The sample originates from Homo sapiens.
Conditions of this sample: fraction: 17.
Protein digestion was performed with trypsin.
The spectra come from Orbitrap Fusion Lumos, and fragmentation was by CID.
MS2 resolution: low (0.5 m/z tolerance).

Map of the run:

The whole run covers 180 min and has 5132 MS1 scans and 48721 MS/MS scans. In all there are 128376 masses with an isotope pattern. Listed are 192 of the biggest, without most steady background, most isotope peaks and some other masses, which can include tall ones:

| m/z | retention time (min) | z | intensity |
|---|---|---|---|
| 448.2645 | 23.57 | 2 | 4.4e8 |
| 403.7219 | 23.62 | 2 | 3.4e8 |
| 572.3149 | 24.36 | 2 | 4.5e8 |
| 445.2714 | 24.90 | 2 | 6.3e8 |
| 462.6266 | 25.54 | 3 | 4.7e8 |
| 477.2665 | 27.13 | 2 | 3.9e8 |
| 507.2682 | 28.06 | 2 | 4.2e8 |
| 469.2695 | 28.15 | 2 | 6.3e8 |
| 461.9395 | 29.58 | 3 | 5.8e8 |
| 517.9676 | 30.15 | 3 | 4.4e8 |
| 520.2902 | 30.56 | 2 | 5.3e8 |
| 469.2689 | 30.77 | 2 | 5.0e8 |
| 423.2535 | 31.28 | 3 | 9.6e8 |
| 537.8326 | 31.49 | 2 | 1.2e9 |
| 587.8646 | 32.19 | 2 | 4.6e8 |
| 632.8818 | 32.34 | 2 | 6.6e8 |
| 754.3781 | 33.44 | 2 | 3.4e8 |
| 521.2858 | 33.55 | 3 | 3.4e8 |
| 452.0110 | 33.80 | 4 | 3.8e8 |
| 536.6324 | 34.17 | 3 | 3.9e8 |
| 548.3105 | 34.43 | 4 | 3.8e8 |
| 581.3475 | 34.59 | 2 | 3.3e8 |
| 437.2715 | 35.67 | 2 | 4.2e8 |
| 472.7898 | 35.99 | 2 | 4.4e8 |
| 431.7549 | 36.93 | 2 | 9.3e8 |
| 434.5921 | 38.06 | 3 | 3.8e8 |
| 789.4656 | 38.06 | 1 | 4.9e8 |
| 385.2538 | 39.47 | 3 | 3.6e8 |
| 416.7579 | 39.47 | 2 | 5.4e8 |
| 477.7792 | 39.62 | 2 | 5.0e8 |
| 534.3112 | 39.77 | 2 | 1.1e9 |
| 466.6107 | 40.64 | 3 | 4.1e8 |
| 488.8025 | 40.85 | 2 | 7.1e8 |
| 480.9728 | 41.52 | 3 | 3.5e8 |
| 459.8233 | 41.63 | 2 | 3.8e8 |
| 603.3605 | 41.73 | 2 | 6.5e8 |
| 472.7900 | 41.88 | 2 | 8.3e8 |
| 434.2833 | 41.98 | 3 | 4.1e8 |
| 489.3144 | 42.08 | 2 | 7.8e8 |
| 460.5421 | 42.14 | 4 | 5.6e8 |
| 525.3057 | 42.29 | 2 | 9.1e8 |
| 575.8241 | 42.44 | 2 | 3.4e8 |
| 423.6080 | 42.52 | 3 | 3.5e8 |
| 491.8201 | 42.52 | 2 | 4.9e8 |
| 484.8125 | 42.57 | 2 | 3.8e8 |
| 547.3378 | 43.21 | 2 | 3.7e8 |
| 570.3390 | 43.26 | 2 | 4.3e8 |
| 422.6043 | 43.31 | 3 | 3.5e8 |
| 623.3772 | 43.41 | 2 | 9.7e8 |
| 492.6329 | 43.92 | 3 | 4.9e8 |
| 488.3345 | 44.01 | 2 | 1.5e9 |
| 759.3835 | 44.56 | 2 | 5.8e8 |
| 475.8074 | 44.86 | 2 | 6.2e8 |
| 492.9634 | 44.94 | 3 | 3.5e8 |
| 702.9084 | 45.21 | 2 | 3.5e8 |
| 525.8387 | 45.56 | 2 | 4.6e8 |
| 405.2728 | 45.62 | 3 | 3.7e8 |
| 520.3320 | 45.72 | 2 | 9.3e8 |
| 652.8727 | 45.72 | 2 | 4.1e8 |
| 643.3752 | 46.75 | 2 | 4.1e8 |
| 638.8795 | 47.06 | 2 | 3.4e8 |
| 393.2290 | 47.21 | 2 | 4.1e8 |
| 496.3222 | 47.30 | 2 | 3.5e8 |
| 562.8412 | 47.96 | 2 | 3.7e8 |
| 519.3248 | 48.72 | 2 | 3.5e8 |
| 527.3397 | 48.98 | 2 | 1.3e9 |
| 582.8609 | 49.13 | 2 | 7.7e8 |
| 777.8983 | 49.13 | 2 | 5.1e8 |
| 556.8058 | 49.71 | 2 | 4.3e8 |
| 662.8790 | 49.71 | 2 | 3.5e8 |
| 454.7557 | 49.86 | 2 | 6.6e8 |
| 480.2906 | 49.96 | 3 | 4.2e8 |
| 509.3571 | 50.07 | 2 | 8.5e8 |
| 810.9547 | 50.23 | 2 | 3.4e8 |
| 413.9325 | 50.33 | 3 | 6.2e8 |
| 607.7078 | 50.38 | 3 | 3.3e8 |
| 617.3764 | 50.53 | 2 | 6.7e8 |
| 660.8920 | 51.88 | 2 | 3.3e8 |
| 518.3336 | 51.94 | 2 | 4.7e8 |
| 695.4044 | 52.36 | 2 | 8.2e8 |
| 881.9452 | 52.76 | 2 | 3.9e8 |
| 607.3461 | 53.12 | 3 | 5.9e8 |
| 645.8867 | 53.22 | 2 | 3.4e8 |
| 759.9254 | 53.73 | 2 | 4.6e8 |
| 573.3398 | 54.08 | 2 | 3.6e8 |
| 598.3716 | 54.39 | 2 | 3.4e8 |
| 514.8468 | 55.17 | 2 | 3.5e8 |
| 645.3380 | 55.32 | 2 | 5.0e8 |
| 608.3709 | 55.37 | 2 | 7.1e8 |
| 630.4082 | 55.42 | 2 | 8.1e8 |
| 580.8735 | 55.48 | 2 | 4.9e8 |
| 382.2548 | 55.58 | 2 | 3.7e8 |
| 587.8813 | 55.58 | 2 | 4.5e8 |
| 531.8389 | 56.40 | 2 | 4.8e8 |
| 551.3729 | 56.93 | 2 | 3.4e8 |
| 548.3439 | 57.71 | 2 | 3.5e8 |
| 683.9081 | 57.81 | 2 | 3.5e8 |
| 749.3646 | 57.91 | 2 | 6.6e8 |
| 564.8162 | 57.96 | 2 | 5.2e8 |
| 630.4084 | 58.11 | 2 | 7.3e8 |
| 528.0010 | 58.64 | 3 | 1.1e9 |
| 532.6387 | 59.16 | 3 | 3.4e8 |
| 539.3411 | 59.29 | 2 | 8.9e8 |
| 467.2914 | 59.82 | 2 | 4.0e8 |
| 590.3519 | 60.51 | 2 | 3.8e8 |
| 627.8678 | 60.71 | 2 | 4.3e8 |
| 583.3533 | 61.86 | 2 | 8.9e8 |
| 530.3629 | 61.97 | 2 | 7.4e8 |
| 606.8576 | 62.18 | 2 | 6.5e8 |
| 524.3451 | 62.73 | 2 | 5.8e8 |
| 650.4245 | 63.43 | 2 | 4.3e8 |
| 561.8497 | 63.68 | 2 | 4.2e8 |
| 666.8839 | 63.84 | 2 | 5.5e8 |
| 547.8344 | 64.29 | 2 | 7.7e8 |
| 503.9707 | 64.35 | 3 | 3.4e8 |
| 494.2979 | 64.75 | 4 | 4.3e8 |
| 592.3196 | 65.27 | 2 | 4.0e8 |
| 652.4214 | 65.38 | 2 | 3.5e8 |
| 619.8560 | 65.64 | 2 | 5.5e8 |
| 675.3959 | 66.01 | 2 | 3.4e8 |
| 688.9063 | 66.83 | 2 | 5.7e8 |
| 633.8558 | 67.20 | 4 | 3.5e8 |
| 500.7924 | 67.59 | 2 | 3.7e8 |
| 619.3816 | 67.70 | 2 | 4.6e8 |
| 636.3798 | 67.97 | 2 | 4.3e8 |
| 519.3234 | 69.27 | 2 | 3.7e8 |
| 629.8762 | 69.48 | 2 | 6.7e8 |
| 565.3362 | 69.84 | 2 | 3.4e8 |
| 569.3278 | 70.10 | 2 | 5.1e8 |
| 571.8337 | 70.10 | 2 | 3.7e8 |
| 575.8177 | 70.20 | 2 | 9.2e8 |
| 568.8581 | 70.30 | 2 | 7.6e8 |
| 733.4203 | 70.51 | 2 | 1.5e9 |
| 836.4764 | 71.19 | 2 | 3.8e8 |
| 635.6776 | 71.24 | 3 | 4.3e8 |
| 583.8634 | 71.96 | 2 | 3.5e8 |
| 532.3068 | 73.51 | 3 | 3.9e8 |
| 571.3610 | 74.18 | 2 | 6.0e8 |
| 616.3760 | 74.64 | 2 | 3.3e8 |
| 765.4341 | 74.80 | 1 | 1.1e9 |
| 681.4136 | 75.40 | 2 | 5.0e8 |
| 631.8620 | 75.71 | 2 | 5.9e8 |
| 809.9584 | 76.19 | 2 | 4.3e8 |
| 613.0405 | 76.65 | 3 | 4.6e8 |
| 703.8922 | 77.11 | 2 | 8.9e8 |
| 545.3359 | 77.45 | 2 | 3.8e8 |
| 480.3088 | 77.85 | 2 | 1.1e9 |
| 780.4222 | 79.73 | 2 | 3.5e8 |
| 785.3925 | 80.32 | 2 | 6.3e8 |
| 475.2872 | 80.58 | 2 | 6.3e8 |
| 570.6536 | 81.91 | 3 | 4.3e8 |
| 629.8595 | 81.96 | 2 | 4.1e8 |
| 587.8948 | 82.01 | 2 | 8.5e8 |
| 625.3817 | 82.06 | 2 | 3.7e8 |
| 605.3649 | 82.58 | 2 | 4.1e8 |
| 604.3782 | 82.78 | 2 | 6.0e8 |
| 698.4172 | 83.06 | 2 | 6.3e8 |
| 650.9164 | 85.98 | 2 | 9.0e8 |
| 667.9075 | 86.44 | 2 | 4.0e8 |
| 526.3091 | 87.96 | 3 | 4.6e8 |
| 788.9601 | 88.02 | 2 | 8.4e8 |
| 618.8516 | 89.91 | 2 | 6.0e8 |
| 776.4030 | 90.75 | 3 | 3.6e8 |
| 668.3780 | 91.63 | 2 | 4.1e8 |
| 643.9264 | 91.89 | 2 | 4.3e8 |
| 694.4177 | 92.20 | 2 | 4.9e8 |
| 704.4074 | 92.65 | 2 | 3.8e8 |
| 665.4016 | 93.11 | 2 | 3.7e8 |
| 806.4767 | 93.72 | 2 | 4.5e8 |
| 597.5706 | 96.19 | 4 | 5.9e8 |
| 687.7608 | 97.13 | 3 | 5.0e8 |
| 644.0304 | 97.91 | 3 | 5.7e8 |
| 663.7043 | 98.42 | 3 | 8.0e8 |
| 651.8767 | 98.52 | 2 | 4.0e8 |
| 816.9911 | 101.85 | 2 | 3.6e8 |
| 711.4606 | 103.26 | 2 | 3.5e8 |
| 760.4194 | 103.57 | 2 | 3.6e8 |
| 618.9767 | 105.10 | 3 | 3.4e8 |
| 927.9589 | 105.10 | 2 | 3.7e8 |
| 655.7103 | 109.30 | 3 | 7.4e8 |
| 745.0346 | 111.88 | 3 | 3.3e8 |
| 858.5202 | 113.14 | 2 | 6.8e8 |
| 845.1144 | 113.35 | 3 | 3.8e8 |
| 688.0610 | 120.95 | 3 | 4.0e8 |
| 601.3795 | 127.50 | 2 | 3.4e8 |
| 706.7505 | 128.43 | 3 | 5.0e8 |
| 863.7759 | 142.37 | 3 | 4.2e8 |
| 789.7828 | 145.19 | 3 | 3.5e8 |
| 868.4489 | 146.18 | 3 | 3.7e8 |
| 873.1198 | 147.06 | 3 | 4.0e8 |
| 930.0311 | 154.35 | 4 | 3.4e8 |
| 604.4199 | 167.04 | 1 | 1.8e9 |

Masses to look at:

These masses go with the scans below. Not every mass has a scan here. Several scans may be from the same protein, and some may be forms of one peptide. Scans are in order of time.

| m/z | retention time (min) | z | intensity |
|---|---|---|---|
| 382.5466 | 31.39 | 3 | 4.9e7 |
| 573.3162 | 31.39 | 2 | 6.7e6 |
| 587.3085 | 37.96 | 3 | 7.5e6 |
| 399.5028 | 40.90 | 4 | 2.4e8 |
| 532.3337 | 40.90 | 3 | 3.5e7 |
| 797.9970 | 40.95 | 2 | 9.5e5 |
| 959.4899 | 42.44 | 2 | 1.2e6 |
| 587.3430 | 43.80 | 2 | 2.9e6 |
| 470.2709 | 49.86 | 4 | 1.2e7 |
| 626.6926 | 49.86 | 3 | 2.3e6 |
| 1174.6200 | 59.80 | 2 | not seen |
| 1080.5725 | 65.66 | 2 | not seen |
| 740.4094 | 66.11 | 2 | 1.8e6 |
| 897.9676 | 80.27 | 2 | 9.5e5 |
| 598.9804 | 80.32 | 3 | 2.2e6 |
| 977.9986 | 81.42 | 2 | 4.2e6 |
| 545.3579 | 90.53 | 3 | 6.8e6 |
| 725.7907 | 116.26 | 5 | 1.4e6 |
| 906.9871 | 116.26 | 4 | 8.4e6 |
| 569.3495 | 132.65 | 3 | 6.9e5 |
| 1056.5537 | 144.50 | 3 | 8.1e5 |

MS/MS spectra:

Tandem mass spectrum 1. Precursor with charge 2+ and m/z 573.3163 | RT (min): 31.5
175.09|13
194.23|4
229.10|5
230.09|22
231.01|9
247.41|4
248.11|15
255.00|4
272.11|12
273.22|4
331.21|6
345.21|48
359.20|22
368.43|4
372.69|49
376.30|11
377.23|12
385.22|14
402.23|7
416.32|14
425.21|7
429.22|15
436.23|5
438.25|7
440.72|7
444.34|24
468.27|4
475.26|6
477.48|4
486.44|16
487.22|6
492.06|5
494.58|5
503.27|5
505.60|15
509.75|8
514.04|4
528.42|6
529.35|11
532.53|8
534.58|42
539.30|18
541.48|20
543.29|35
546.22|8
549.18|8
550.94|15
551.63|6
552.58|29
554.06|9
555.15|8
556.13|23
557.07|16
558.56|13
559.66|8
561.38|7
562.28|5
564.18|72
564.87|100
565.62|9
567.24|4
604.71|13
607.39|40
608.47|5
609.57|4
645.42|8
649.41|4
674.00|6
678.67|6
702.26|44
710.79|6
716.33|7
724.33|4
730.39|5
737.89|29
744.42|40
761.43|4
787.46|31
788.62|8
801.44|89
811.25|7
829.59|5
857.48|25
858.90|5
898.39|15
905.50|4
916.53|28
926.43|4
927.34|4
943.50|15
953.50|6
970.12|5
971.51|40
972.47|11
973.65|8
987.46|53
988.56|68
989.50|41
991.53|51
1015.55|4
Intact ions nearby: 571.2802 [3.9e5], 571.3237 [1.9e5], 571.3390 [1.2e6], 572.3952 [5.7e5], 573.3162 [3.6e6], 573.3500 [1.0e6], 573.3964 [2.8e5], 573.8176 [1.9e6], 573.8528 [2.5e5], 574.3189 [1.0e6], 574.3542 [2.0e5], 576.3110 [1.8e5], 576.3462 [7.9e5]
Rank 1: (tmt)-DVYHLNR (99%)
Protein: Myc-associated zinc finger protein (MAZ, P56270) (or a close relative)
Peaks accounted for:
* 801.44 = y6
* 564.18 = prec-H2O++
* 372.69 = b4++
* 345.21 = b1
* 702.26 = y5
* 607.39 = b3
* 744.42 = b4
* 971.51 = b6
* 857.48 = b5
* 444.34 = b2
* 539.30 = y4
* 486.44 = b6++
* 943.50 = a6
* 429.22 = b5++
* 416.32 = a2
* 385.22 = y3-NH3
* 175.09 = y1
* 272.11 = y2-NH3
* 972.47 = b6 isotope
* 402.23 = y3
* 953.50 = b6-H2O
* 608.47 = b3 isotope

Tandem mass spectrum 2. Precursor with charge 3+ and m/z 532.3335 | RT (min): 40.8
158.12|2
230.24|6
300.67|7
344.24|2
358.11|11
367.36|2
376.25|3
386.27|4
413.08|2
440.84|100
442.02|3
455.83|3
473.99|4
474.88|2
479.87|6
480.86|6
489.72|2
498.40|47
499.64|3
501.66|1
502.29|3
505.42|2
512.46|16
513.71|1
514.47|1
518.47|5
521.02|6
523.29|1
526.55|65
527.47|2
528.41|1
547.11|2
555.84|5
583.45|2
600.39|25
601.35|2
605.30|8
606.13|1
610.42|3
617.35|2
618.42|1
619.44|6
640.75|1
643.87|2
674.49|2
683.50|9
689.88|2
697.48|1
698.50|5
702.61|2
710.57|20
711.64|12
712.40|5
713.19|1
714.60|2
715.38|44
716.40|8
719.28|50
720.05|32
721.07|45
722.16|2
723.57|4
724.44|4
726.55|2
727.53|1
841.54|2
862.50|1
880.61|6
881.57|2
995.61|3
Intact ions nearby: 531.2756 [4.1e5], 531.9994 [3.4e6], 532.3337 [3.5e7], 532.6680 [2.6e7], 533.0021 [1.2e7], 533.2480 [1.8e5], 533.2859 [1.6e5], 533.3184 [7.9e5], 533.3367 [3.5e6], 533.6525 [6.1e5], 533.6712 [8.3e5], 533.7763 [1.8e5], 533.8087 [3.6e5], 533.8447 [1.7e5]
Rank 1: (tmt)-RVDDFK(tmt)K(tmt) (99%)
Protein: Caveolae-associated protein 1 (CAVIN1, Q6NZI2)
Peaks accounted for:
* 440.84 = y3++
* 526.55 = prec-H2O+++
* 498.40 = y4++
* 715.38 = b4
* 600.39 = b3
* 358.11 = b4++ or a1
* 605.30 = y6++
* 716.40 = b4 isotope
* 300.67 = b3++
* 880.61 = y3
* 555.84 = y5++
* 386.27 = b1
* 610.42 = b6++
* 995.61 = y4
* 376.25 = y1
* 601.35 = b3 isotope
* 881.57 = y3 isotope

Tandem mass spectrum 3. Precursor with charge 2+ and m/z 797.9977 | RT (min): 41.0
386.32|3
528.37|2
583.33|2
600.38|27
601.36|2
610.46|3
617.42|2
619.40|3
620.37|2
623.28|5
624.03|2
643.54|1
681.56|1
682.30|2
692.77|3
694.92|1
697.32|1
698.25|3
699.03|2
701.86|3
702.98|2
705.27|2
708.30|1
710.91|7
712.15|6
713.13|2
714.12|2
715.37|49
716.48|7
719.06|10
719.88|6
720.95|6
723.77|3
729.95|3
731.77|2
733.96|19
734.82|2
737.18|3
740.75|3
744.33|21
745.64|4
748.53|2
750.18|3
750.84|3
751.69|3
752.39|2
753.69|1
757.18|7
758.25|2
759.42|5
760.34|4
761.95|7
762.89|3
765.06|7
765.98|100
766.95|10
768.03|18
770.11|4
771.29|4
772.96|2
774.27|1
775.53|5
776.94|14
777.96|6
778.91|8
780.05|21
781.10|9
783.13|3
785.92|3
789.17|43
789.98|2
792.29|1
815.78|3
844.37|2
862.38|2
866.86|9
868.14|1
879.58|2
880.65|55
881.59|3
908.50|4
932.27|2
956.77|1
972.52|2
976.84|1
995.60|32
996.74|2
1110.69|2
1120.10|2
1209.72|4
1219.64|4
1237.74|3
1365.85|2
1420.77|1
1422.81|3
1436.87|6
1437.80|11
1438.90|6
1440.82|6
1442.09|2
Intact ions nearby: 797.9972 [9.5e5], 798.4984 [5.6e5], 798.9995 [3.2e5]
Same neutral mass as scan 2, at another charge and at about the same time. Recurring here: scan 2's b1, b3, b4, y3 and y4.
Rank 1: (tmt)-RVDDFK(tmt)K(tmt) (99%)
Protein: Caveolae-associated protein 1 (CAVIN1, Q6NZI2)
Peaks accounted for:
* 880.65 = y3
* 715.37 = b4
* 789.17 = prec-H2O++
* 995.60 = y4
* 600.38 = b3
* 1209.72 = y6
* 1219.64 = b6
* 881.59 = y3 isotope
* 386.32 = b1
* 996.74 = y4 isotope
* 601.36 = b3 isotope
* 862.38 = b5
* 1110.69 = y5

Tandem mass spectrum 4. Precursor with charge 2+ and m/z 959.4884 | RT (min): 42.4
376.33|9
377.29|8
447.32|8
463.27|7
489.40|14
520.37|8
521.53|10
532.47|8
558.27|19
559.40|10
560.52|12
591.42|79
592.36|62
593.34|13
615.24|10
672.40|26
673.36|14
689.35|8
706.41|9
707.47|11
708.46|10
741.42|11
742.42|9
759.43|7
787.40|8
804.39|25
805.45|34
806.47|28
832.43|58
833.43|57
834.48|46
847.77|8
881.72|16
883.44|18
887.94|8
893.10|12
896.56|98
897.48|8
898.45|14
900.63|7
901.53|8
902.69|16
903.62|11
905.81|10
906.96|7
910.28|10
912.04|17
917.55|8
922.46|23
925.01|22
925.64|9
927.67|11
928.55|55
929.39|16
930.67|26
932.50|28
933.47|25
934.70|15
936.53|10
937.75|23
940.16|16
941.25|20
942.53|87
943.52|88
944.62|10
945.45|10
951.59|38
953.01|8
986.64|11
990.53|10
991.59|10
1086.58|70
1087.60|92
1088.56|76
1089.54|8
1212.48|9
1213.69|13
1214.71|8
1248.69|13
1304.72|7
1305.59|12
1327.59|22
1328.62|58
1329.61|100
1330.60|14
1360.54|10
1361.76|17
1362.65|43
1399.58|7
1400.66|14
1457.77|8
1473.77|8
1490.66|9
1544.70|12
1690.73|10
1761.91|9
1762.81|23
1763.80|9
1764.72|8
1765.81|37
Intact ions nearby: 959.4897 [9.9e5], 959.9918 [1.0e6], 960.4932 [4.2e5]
Rank 1: (tmt)-SLQGGC(cam)PGPEDAGSK(tmt) (90%)
Protein: Gasdermin-E (GSDME, O60443)
Peaks accounted for:
* 591.42 = y4
* 1086.58 = y9
* 832.43 = b6
* 932.50 = y7
* 672.40 = b5
* 804.39 = a6
* 1327.59 = b11
* 558.27 = b3
* 673.36 = b5 isotope
* 986.64 = b8
* 1360.54 = y12
* 1212.48 = b10
* 376.33 = y1
* 706.41 = y5
* 689.35 = y5-NH3
* 901.53 = a7
* 520.37 = y3
* 463.27 = y2

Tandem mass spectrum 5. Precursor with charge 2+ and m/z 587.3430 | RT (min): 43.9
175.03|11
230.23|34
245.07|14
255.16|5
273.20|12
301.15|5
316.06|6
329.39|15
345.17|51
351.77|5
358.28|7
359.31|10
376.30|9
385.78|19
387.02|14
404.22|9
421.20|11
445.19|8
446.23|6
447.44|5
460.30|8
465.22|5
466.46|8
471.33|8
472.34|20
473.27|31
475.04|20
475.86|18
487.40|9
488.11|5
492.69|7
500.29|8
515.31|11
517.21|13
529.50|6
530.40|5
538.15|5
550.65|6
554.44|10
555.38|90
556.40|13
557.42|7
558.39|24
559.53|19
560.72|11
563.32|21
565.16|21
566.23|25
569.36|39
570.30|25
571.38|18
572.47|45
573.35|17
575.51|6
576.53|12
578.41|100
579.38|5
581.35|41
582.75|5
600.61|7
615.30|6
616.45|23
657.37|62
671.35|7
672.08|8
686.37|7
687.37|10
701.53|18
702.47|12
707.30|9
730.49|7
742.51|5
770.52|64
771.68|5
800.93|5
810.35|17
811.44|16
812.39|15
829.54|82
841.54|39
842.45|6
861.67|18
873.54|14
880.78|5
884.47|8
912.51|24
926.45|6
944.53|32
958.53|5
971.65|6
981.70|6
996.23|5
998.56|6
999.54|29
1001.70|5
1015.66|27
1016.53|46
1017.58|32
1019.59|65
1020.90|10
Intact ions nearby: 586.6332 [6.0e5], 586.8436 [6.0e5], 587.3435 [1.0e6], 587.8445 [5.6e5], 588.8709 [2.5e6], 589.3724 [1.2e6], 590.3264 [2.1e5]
Rank 1: (tmt)-DQLAIAASR (99%)
Protein: Zinc fingers and homeoboxes protein 2 (ZHX2, Q9Y6X8)
Peaks accounted for:
* 578.41 = prec-H2O++
* 829.54 = y8
* 770.52 = b5
* 657.37 = b4
* 345.17 = b1
* 841.54 = b6
* 569.36 = b3-NH3
* 473.27 = b2
* 999.54 = b8
* 558.39 = a3
* 912.51 = b7
* 701.53 = y7
* 517.21 = y5
* 175.03 = y1
* 404.22 = y4
* 445.19 = a2
* 500.29 = y5-NH3
* 842.45 = b6 isotope
* 981.70 = b8-H2O
* 771.68 = b5 isotope
* 742.51 = a5

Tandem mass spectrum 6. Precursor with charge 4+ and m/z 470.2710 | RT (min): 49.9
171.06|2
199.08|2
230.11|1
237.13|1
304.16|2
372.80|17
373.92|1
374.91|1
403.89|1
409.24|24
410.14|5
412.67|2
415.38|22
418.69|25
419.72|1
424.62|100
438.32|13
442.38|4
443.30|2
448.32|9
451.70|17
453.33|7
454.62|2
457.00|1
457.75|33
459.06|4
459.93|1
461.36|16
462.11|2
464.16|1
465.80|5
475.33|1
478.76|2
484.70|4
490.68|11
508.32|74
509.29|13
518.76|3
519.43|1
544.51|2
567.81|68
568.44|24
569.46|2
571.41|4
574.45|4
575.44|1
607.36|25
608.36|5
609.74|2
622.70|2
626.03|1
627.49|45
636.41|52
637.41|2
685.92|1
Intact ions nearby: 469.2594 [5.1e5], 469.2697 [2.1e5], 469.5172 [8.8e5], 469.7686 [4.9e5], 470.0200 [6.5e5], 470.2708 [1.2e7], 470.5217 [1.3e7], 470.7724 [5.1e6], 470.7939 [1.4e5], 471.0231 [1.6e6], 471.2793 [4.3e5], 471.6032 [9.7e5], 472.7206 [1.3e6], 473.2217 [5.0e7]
Rank 1: (tmt)-K(tmt)SFTPDHVVYAR (99%)
Protein: Caveolae-associated protein 1 (CAVIN1, Q6NZI2)
Peaks accounted for:
* 424.62 = b7+++
* 508.32 = y4
* 567.81 = b6++
* 636.41 = b7++
* 627.49 = b7-H2O++
* 457.75 = b8+++
* 607.36 = y5
* 409.24 = y3
* 372.80 = y6++
* 509.29 = y4 isotope
* 490.68 = b9+++
* 608.36 = y5 isotope
* 410.14 = y3 isotope
* 304.16 = y5++

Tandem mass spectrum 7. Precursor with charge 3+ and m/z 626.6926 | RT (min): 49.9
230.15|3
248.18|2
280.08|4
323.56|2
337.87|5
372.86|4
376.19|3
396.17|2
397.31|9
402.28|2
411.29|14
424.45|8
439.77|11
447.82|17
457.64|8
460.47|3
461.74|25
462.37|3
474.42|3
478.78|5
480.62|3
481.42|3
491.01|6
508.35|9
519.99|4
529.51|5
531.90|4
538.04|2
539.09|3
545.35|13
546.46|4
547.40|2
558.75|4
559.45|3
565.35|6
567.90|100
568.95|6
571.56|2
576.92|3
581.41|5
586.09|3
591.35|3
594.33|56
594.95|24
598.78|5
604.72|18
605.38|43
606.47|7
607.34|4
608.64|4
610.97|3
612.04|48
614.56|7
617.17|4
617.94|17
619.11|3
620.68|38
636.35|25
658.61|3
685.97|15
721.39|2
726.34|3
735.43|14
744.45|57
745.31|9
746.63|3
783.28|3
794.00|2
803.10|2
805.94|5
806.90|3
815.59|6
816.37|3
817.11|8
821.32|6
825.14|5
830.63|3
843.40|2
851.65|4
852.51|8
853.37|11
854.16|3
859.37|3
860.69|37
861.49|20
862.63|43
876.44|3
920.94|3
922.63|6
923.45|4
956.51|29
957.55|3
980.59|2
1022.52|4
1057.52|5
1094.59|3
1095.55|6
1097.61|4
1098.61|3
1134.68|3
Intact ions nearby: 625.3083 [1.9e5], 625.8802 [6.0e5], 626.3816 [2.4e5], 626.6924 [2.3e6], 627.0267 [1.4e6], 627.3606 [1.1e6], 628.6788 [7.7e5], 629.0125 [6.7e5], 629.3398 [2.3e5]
Same neutral mass as scan 6, in a different charge state and at about the same time. Recurring here: scan 6's b6++, b7++ and y4.
Rank 1: (tmt)-K(tmt)SFTPDHVVYAR (99%)
Protein: Caveolae-associated protein 1 (CAVIN1, Q6NZI2)
Peaks accounted for:
* 567.90 = b6++
* 744.45 = y6
* 620.68 = prec-H2O+++
* 956.51 = y8
* 461.74 = b4++
* 636.35 = b7++
* 685.97 = b8++
* 411.29 = b3++
* 735.43 = b9++
* 545.35 = b10+++
* 745.31 = y6 isotope
* 508.35 = y4
* 852.51 = b11++
* 817.11 = b10++
* 922.63 = b4
* 1057.52 = y9
* 923.45 = b4 isotope
* 957.55 = y8 isotope
* 1134.68 = b6
* 859.37 = y7

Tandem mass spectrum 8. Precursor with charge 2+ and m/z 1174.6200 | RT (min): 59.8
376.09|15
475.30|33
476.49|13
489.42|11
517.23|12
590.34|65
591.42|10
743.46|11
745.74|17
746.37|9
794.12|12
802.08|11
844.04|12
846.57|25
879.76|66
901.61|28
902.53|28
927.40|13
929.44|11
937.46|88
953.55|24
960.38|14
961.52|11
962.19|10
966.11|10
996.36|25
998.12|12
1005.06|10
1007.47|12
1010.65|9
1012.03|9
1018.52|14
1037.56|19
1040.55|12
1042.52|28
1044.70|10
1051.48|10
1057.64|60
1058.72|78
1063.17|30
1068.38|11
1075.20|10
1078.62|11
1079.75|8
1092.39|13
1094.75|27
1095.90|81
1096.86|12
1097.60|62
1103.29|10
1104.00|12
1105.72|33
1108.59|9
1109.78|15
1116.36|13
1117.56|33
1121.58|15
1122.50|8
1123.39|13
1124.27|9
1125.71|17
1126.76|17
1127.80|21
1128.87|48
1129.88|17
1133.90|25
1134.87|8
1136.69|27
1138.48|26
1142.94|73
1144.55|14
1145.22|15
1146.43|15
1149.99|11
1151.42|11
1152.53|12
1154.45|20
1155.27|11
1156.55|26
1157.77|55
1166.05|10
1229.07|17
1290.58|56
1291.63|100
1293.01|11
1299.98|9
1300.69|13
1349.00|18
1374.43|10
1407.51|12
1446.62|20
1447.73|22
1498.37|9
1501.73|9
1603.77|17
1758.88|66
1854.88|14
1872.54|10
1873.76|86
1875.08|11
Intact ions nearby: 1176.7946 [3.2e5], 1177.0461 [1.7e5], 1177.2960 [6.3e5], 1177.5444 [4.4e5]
Rank 1: (tmt)-VGMVETNSQDRPVDDVK(tmt) via the M+1 peak (65%); else (tmt)-VGMVETN(deam)SQDRPVDDVK(tmt) (25%); else (tmt)-VGMVETNSQ(deam)DRPVDDVK(tmt) (5%)
Protein: Peptidyl-prolyl cis-trans isomerase-like 1 (PPIL1, Q9Y3C6)
Fragments explained for the first candidate:
* 879.76 = b14++
* 590.34 = y3
* 1057.64 = y7
* 1290.58 = b10
* 475.30 = y2
* 901.61 = y6
* 846.57 = b6
* 1447.73 = b11 isotope
* 1446.62 = b11
* 960.38 = b7
* 1854.88 = b15-H2O
* 1300.69 = y9
* 476.49 = y2 isotope
* 517.23 = b3
* 1040.55 = y7-NH3
* 802.08 = y12++
* 961.52 = b7 isotope
* 591.42 = y3 isotope
* 1501.73 = y11

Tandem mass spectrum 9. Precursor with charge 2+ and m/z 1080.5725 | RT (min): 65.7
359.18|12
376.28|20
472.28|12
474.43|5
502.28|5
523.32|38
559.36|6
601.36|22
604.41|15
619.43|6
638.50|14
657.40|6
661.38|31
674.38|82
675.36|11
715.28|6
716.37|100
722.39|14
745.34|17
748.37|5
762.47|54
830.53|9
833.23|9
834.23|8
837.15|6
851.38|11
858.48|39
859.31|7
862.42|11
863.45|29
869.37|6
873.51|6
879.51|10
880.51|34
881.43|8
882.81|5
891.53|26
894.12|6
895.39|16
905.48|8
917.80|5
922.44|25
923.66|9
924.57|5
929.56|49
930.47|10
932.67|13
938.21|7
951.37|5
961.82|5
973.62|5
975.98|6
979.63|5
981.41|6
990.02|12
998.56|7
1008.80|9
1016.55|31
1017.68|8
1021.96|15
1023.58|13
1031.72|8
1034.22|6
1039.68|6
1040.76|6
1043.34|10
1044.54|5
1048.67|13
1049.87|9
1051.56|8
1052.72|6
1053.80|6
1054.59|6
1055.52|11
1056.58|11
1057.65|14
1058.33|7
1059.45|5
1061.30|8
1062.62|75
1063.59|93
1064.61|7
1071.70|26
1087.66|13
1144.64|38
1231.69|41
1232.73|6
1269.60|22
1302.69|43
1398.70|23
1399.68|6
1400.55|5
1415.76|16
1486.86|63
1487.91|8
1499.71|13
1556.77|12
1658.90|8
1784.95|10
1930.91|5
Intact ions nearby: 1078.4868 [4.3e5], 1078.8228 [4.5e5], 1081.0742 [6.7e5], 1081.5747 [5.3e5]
Rank 1: (tmt)-SGQGDALASGPVETGPMK(tmt) (99%)
Protein: Serine/threonine-protein kinase mTOR (MTOR, P42345)
Peaks accounted for:
* 674.38 = b5
* 1486.86 = y13
* 762.47 = y5
* 929.56 = b8
* 1302.69 = y11
* 1231.69 = y10
* 858.48 = b7
* 1144.64 = y9
* 661.38 = y4
* 1016.55 = b9
* 891.53 = y6
* 1071.70 = prec-H2O++
* 922.44 = y17++
* 1398.70 = b13
* 1269.60 = b12
* 376.28 = y1
* 745.34 = b6
* 1415.76 = y12
* 604.41 = y3
* 1499.71 = b14
* 1087.66 = y8
* 1556.77 = b15
* 1056.58 = b10-NH3
* 1055.52 = b10-H2O
* 675.36 = b5 isotope
* 930.47 = b8 isotope
* 1784.95 = b17
* 830.53 = a7
* 1017.68 = b9 isotope
* 1658.90 = y15
* 1487.91 = y13 isotope
* 998.56 = b9-H2O
* 859.31 = b7 isotope
* 559.36 = b4
* 873.51 = y6-H2O
* 1399.68 = b13 isotope
* 1232.73 = y10 isotope
* 894.12 = y16++
* 657.40 = b5-NH3
* 502.28 = b3
* 474.43 = a3
* 973.62 = y7-NH3

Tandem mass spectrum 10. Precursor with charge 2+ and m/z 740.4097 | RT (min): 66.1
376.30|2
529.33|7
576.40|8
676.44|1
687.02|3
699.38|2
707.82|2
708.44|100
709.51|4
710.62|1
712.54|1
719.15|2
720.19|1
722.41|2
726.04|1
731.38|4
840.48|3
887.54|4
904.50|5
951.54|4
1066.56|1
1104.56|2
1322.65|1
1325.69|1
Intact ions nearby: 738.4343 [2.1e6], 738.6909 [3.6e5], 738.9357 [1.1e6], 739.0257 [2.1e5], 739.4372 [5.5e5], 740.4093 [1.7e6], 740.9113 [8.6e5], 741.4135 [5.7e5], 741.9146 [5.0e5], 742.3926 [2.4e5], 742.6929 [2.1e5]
Rank 1: (tmt)-ALDM(ox)LDAEK(tmt) (99%)
Protein: Exportin-5 (XPO5, Q9HAV4)
Peaks accounted for:
* 576.40 = y3
* 529.33 = b3
* 904.50 = b6
* 951.54 = y6
* 731.38 = prec-H2O++
* 887.54 = b6-NH3
* 376.30 = y1
* 1104.56 = b8
* 676.44 = b4

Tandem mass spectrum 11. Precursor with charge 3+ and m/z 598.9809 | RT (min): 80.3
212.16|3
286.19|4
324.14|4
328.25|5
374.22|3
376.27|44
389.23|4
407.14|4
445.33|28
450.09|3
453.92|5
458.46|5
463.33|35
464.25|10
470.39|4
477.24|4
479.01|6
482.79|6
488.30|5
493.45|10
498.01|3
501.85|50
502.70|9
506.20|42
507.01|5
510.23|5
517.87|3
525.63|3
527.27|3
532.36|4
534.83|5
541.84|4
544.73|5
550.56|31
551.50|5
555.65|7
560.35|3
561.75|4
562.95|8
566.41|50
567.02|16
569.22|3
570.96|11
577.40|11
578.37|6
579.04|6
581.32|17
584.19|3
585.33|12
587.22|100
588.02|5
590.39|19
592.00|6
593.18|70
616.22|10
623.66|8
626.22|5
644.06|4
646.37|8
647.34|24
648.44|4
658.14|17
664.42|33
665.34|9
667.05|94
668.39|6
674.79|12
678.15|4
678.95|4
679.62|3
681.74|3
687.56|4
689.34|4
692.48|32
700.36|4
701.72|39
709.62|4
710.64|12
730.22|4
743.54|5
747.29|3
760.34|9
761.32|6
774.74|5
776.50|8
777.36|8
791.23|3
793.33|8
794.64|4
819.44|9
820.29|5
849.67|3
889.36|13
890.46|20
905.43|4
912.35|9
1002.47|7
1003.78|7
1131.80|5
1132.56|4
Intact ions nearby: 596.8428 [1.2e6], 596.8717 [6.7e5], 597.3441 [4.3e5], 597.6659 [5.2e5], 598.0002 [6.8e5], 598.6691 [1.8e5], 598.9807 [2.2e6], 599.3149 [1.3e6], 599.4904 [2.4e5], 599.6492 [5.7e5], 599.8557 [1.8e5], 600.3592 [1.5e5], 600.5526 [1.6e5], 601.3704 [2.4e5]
Rank 1: (tmt)-DSWAAELENSSK(tmt) (99%)
Protein: Zinc fingers and homeoboxes protein 2 (ZHX2, Q9Y6X8)
Peaks accounted for:
* 667.05 = b10++
* 593.18 = prec-H2O+++
* 501.85 = b7++
* 566.41 = b8++
* 376.27 = y1
* 463.33 = y2
* 664.42 = y4
* 445.33 = b6++ or y2-H2O
* 647.34 = y4-NH3
* 590.39 = a3
* 889.36 = b6
* 710.64 = b11++
* 464.25 = y2 isotope
* 760.34 = b5
* 665.34 = y4 isotope
* 646.37 = y4-H2O
* 1002.47 = b7
* 453.92 = y6++
* 689.34 = b4
* 532.36 = y3-H2O
* 648.44 = y4-NH3 isotope

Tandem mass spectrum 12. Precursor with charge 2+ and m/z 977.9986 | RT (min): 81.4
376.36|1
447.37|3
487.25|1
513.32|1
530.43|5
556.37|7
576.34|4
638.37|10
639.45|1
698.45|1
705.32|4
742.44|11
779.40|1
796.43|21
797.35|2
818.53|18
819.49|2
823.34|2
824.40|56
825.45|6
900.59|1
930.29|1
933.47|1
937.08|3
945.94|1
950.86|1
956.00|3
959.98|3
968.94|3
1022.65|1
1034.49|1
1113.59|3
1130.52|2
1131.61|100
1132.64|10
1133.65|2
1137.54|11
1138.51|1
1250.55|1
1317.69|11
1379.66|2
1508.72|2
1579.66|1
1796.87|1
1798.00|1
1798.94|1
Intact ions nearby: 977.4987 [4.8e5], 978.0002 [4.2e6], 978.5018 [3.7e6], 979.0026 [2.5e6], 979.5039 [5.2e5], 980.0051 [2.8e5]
Rank 1: (tmt)-RTC(triox)WPTDLEEAK(tmt) (90%)
Protein: Exportin-5 (XPO5, Q9HAV4)
Peaks accounted for:
* 1131.61 = y8
* 824.40 = b4
* 796.43 = a4
* 818.53 = y5
* 1137.54 = b7
* 1317.69 = y9
* 638.37 = b3
* 1132.64 = y8 isotope
* 825.45 = b4 isotope
* 705.32 = y4
* 576.34 = y3
* 968.94 = prec-H2O++
* 1113.59 = y8-H2O
* 447.37 = y2
* 1379.66 = b9
* 1508.72 = b10
* 819.49 = y5 isotope
* 376.36 = y1
* 1138.51 = b7 isotope
* 639.45 = b3 isotope

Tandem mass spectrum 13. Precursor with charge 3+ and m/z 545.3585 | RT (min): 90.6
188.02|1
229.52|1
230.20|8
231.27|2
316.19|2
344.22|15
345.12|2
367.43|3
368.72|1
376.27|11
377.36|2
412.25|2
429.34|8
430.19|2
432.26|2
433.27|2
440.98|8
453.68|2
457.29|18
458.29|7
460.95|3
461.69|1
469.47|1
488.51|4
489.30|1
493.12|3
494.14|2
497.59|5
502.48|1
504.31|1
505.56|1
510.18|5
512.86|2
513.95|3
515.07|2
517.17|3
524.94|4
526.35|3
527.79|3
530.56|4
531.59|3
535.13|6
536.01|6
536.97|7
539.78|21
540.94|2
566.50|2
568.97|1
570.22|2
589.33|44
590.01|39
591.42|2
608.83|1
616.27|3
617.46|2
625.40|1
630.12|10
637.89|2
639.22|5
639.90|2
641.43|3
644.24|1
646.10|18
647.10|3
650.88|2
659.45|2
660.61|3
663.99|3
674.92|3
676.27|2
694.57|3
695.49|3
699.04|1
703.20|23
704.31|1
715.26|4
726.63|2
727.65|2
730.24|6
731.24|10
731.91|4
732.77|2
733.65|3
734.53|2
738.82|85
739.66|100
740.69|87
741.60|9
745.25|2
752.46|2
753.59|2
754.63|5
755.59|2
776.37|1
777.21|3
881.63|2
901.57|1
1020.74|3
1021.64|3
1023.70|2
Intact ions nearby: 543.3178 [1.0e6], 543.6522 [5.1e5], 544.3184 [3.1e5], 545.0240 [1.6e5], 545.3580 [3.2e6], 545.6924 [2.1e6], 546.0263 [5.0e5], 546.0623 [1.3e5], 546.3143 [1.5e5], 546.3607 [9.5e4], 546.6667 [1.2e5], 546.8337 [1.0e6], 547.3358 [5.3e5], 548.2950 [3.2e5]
Rank 1: (tmt)-NLPSLFK(tmt)K(tmt) (99%)
Protein: Exportin-5 (XPO5, Q9HAV4)
Peaks accounted for:
* 589.33 = y6++
* 539.78 = prec-H2O+++
* 457.29 = b2
* 646.10 = y7++
* 344.22 = b1
* 376.27 = y1
* 630.12 = b7++
* 429.34 = a2
* 440.98 = y3++
* 458.29 = b2 isotope
* 754.63 = b5
* 497.59 = y4++
* 641.43 = b4
* 526.35 = a3
* 733.65 = y2
* 316.19 = a1
* 755.59 = b5 isotope
* 377.36 = y1 isotope

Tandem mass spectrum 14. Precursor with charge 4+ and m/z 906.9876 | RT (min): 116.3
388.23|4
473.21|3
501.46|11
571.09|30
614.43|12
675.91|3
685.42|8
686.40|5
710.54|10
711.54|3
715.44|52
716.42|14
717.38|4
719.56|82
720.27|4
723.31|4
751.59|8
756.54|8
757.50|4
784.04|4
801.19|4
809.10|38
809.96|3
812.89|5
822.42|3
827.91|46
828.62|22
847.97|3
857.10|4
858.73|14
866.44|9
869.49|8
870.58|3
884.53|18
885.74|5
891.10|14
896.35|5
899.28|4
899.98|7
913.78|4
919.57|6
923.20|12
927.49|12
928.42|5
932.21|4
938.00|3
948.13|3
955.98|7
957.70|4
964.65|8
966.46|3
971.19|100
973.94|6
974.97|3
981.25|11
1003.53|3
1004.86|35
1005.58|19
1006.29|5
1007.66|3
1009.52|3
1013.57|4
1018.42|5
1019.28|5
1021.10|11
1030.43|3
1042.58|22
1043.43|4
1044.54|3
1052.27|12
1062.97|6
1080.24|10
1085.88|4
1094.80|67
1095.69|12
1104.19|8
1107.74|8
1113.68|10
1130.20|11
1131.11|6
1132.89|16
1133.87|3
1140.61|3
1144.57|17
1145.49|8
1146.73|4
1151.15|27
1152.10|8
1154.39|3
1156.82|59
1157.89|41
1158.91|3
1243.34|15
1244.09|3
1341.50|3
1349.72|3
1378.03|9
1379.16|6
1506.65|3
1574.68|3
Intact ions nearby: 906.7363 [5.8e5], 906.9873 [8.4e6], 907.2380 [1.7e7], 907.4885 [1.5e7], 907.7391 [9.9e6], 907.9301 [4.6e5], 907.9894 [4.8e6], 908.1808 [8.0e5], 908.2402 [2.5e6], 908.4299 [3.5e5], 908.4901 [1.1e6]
Rank 1: (tmt)-SALIAALC(cam)DK(tmt)DVETLEAPEGRPDSGVPSLR (99%)
Protein: Immunity-related GTPase family Q protein (IRGQ, Q8WZA9)
Peaks accounted for:
* 971.19 = b23+++
* 719.56 = y14++
* 1094.80 = b16++
* 715.44 = y7
* 827.91 = y21+++
* 809.10 = b11++
* 1004.86 = y26+++ or y19++
* 571.09 = y11++
* 1151.15 = b29+++
* 1042.58 = y27+++
* 1144.57 = b9
* 1243.34 = b19++
* 858.73 = b12++
* 891.10 = y17++
* 716.42 = y7 isotope
* 927.49 = y9
* 1052.27 = b26+++
* 614.43 = b4
* 923.20 = b13++
* 1021.10 = b15-H2O++
* 1130.20 = b17++
* 501.46 = b3
* 1080.24 = y28+++
* 866.44 = y22+++
* 685.42 = b5
* 756.54 = b6
* 869.49 = b7
* 1145.49 = b9 isotope
* 928.42 = y9 isotope
* 784.04 = y15++
* 757.50 = b6 isotope
* 388.23 = b2
* 1140.61 = y11
* 870.58 = b7 isotope

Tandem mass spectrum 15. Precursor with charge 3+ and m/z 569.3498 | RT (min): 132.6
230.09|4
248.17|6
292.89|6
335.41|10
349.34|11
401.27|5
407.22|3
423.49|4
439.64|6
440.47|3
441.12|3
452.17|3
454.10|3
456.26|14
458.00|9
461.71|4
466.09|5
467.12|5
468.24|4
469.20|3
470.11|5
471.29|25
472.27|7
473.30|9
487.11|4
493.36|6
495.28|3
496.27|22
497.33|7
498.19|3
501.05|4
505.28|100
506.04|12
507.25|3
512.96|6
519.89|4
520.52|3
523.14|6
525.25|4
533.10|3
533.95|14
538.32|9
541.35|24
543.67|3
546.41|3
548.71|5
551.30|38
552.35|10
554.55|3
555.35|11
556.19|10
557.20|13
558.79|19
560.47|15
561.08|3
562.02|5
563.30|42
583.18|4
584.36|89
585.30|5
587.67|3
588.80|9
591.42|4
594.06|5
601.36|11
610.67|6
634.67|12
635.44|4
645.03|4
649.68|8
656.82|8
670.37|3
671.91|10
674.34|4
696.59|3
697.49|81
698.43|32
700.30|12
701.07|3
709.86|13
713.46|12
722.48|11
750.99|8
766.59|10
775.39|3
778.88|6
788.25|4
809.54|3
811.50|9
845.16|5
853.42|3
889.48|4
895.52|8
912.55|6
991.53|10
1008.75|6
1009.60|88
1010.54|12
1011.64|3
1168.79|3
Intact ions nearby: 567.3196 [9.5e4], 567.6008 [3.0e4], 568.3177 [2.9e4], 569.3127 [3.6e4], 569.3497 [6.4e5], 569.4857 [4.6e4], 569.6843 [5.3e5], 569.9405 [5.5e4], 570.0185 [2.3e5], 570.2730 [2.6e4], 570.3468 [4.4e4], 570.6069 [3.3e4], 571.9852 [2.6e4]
Rank 1: (tmt)-LQIIPTLC(cam)HLLR (99%)
Protein: Gasdermin-E (GSDME, O60443)
Peaks accounted for:
* 505.28 = y8++
* 584.36 = b3
* 1009.60 = y8
* 697.49 = b4
* 563.30 = prec-H2O+++
* 698.43 = y5
* 471.29 = b2
* 709.86 = b10++
* 1010.54 = y8 isotope
* 991.53 = y8-H2O
* 766.59 = b11++ or a5
* 811.50 = y6
* 538.32 = y4
* 472.27 = b2 isotope
* 1008.75 = b7
* 912.55 = y7
* 562.02 = y9++
* 585.30 = b3 isotope
* 401.27 = y3
* 1168.79 = b8

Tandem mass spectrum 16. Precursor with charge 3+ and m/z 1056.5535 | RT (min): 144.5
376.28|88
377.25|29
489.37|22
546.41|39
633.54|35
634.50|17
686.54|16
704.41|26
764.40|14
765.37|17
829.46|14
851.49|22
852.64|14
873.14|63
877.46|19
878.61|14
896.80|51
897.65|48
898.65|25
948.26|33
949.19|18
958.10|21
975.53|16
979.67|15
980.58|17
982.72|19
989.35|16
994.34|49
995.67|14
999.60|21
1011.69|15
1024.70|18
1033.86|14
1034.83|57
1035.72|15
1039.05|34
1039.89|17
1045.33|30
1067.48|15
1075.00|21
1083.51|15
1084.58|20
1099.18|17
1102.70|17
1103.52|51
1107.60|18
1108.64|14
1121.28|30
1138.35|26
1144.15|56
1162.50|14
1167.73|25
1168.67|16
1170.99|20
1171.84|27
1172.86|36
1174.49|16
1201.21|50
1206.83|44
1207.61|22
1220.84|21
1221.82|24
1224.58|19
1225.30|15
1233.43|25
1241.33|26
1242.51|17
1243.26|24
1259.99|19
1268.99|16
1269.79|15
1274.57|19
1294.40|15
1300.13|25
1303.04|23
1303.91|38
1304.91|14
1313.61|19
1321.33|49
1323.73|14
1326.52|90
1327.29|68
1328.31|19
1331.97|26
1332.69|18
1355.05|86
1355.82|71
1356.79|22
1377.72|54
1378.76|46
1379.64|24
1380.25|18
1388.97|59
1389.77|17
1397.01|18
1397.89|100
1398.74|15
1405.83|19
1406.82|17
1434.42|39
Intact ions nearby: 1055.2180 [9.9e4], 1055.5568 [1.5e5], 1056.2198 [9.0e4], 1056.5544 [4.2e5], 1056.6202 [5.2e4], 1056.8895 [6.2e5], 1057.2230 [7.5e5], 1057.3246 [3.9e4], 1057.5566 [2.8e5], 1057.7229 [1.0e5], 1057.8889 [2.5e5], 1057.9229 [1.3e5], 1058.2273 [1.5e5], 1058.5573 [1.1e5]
Rank 1: (ac)-M(ox)LGTGPAAATTAATTSSNVSVLQQFASGLK(tmt) (99%)
Protein: Serine/threonine-protein kinase mTOR (MTOR, P42345)
Peaks accounted for:
* 376.28 = y1
* 546.41 = y3
* 633.54 = y4
* 948.26 = y16++
* 377.25 = y1 isotope
* 704.41 = y5
* 489.37 = y2
* 851.49 = y6
* 1220.84 = y9
* 1170.99 = y21++
* 1397.01 = b29++
* 1107.60 = y8
* 634.50 = y4 isotope
* 686.54 = y5-H2O or b7
* 1083.51 = b12-H2O
* 979.67 = y7
* 1108.64 = y8 isotope
* 852.64 = y6 isotope

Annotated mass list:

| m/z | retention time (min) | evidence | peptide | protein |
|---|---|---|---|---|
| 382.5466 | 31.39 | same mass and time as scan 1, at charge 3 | (tmt)-DVYHLNR | MAZ (or a close relative) |
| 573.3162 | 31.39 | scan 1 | (tmt)-DVYHLNR | MAZ (or a close relative) |
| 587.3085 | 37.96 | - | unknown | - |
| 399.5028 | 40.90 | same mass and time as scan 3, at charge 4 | (tmt)-RVDDFK(tmt)K(tmt) | CAVIN1 |
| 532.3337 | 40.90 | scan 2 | (tmt)-RVDDFK(tmt)K(tmt) | CAVIN1 |
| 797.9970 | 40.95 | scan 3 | (tmt)-RVDDFK(tmt)K(tmt) | CAVIN1 |
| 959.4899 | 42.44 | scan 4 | (tmt)-SLQGGC(cam)PGPEDAGSK(tmt) | GSDME |
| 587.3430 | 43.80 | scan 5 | (tmt)-DQLAIAASR | ZHX2 |
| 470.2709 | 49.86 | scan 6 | (tmt)-K(tmt)SFTPDHVVYAR | CAVIN1 |
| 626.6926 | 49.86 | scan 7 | (tmt)-K(tmt)SFTPDHVVYAR | CAVIN1 |
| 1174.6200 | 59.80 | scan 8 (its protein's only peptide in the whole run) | (tmt)-VGMVETNSQDRPVDDVK(tmt) via the M+1 peak (uncertain) | PPIL1 (rests on one peptide) |
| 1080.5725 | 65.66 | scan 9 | (tmt)-SGQGDALASGPVETGPMK(tmt) | MTOR |
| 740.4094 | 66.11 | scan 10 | (tmt)-ALDM(ox)LDAEK(tmt) | XPO5 |
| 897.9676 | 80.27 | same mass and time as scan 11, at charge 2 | (tmt)-DSWAAELENSSK(tmt) | ZHX2 |
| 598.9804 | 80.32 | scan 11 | (tmt)-DSWAAELENSSK(tmt) | ZHX2 |
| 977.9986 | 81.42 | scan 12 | (tmt)-RTC(triox)WPTDLEEAK(tmt) | XPO5 |
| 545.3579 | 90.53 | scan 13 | (tmt)-NLPSLFK(tmt)K(tmt) | XPO5 |
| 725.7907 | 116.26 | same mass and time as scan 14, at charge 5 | (tmt)-SALIAALC(cam)DK(tmt)DVETLEAPEGRPDSGVPSLR | IRGQ |
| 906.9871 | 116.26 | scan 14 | (tmt)-SALIAALC(cam)DK(tmt)DVETLEAPEGRPDSGVPSLR | IRGQ |
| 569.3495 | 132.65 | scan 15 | (tmt)-LQIIPTLC(cam)HLLR | GSDME |
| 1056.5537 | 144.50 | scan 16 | (ac)-M(ox)LGTGPAAATTAATTSSNVSVLQQFASGLK(tmt) | MTOR |

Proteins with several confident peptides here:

- Scans 2, 3, 6 and 7: 2 peptides of Caveolae-associated protein 1 (CAVIN1, Q6NZI2). These scans cover residues 228-234 and 299-310 of its 390 residues.
- Scans 4 and 15: 2 peptides of Gasdermin-E (GSDME, O60443). These scans cover residues 366-380 and 410-421 of its 496 residues.
- Scans 5 and 11: 2 peptides of Zinc fingers and homeoboxes protein 2 (ZHX2, Q9Y6X8). These scans cover residues 45-56 and 509-517 of its 837 residues.
- Scans 9 and 16: 2 peptides of Serine/threonine-protein kinase mTOR (MTOR, P42345). These scans cover residues 1-30 and 1239-1256 of its 2549 residues.
- Scans 10, 12 and 13: 3 peptides of Exportin-5 (XPO5, Q9HAV4). These scans cover residues 734-745, 802-810 and 1174-1181 of its 1204 residues.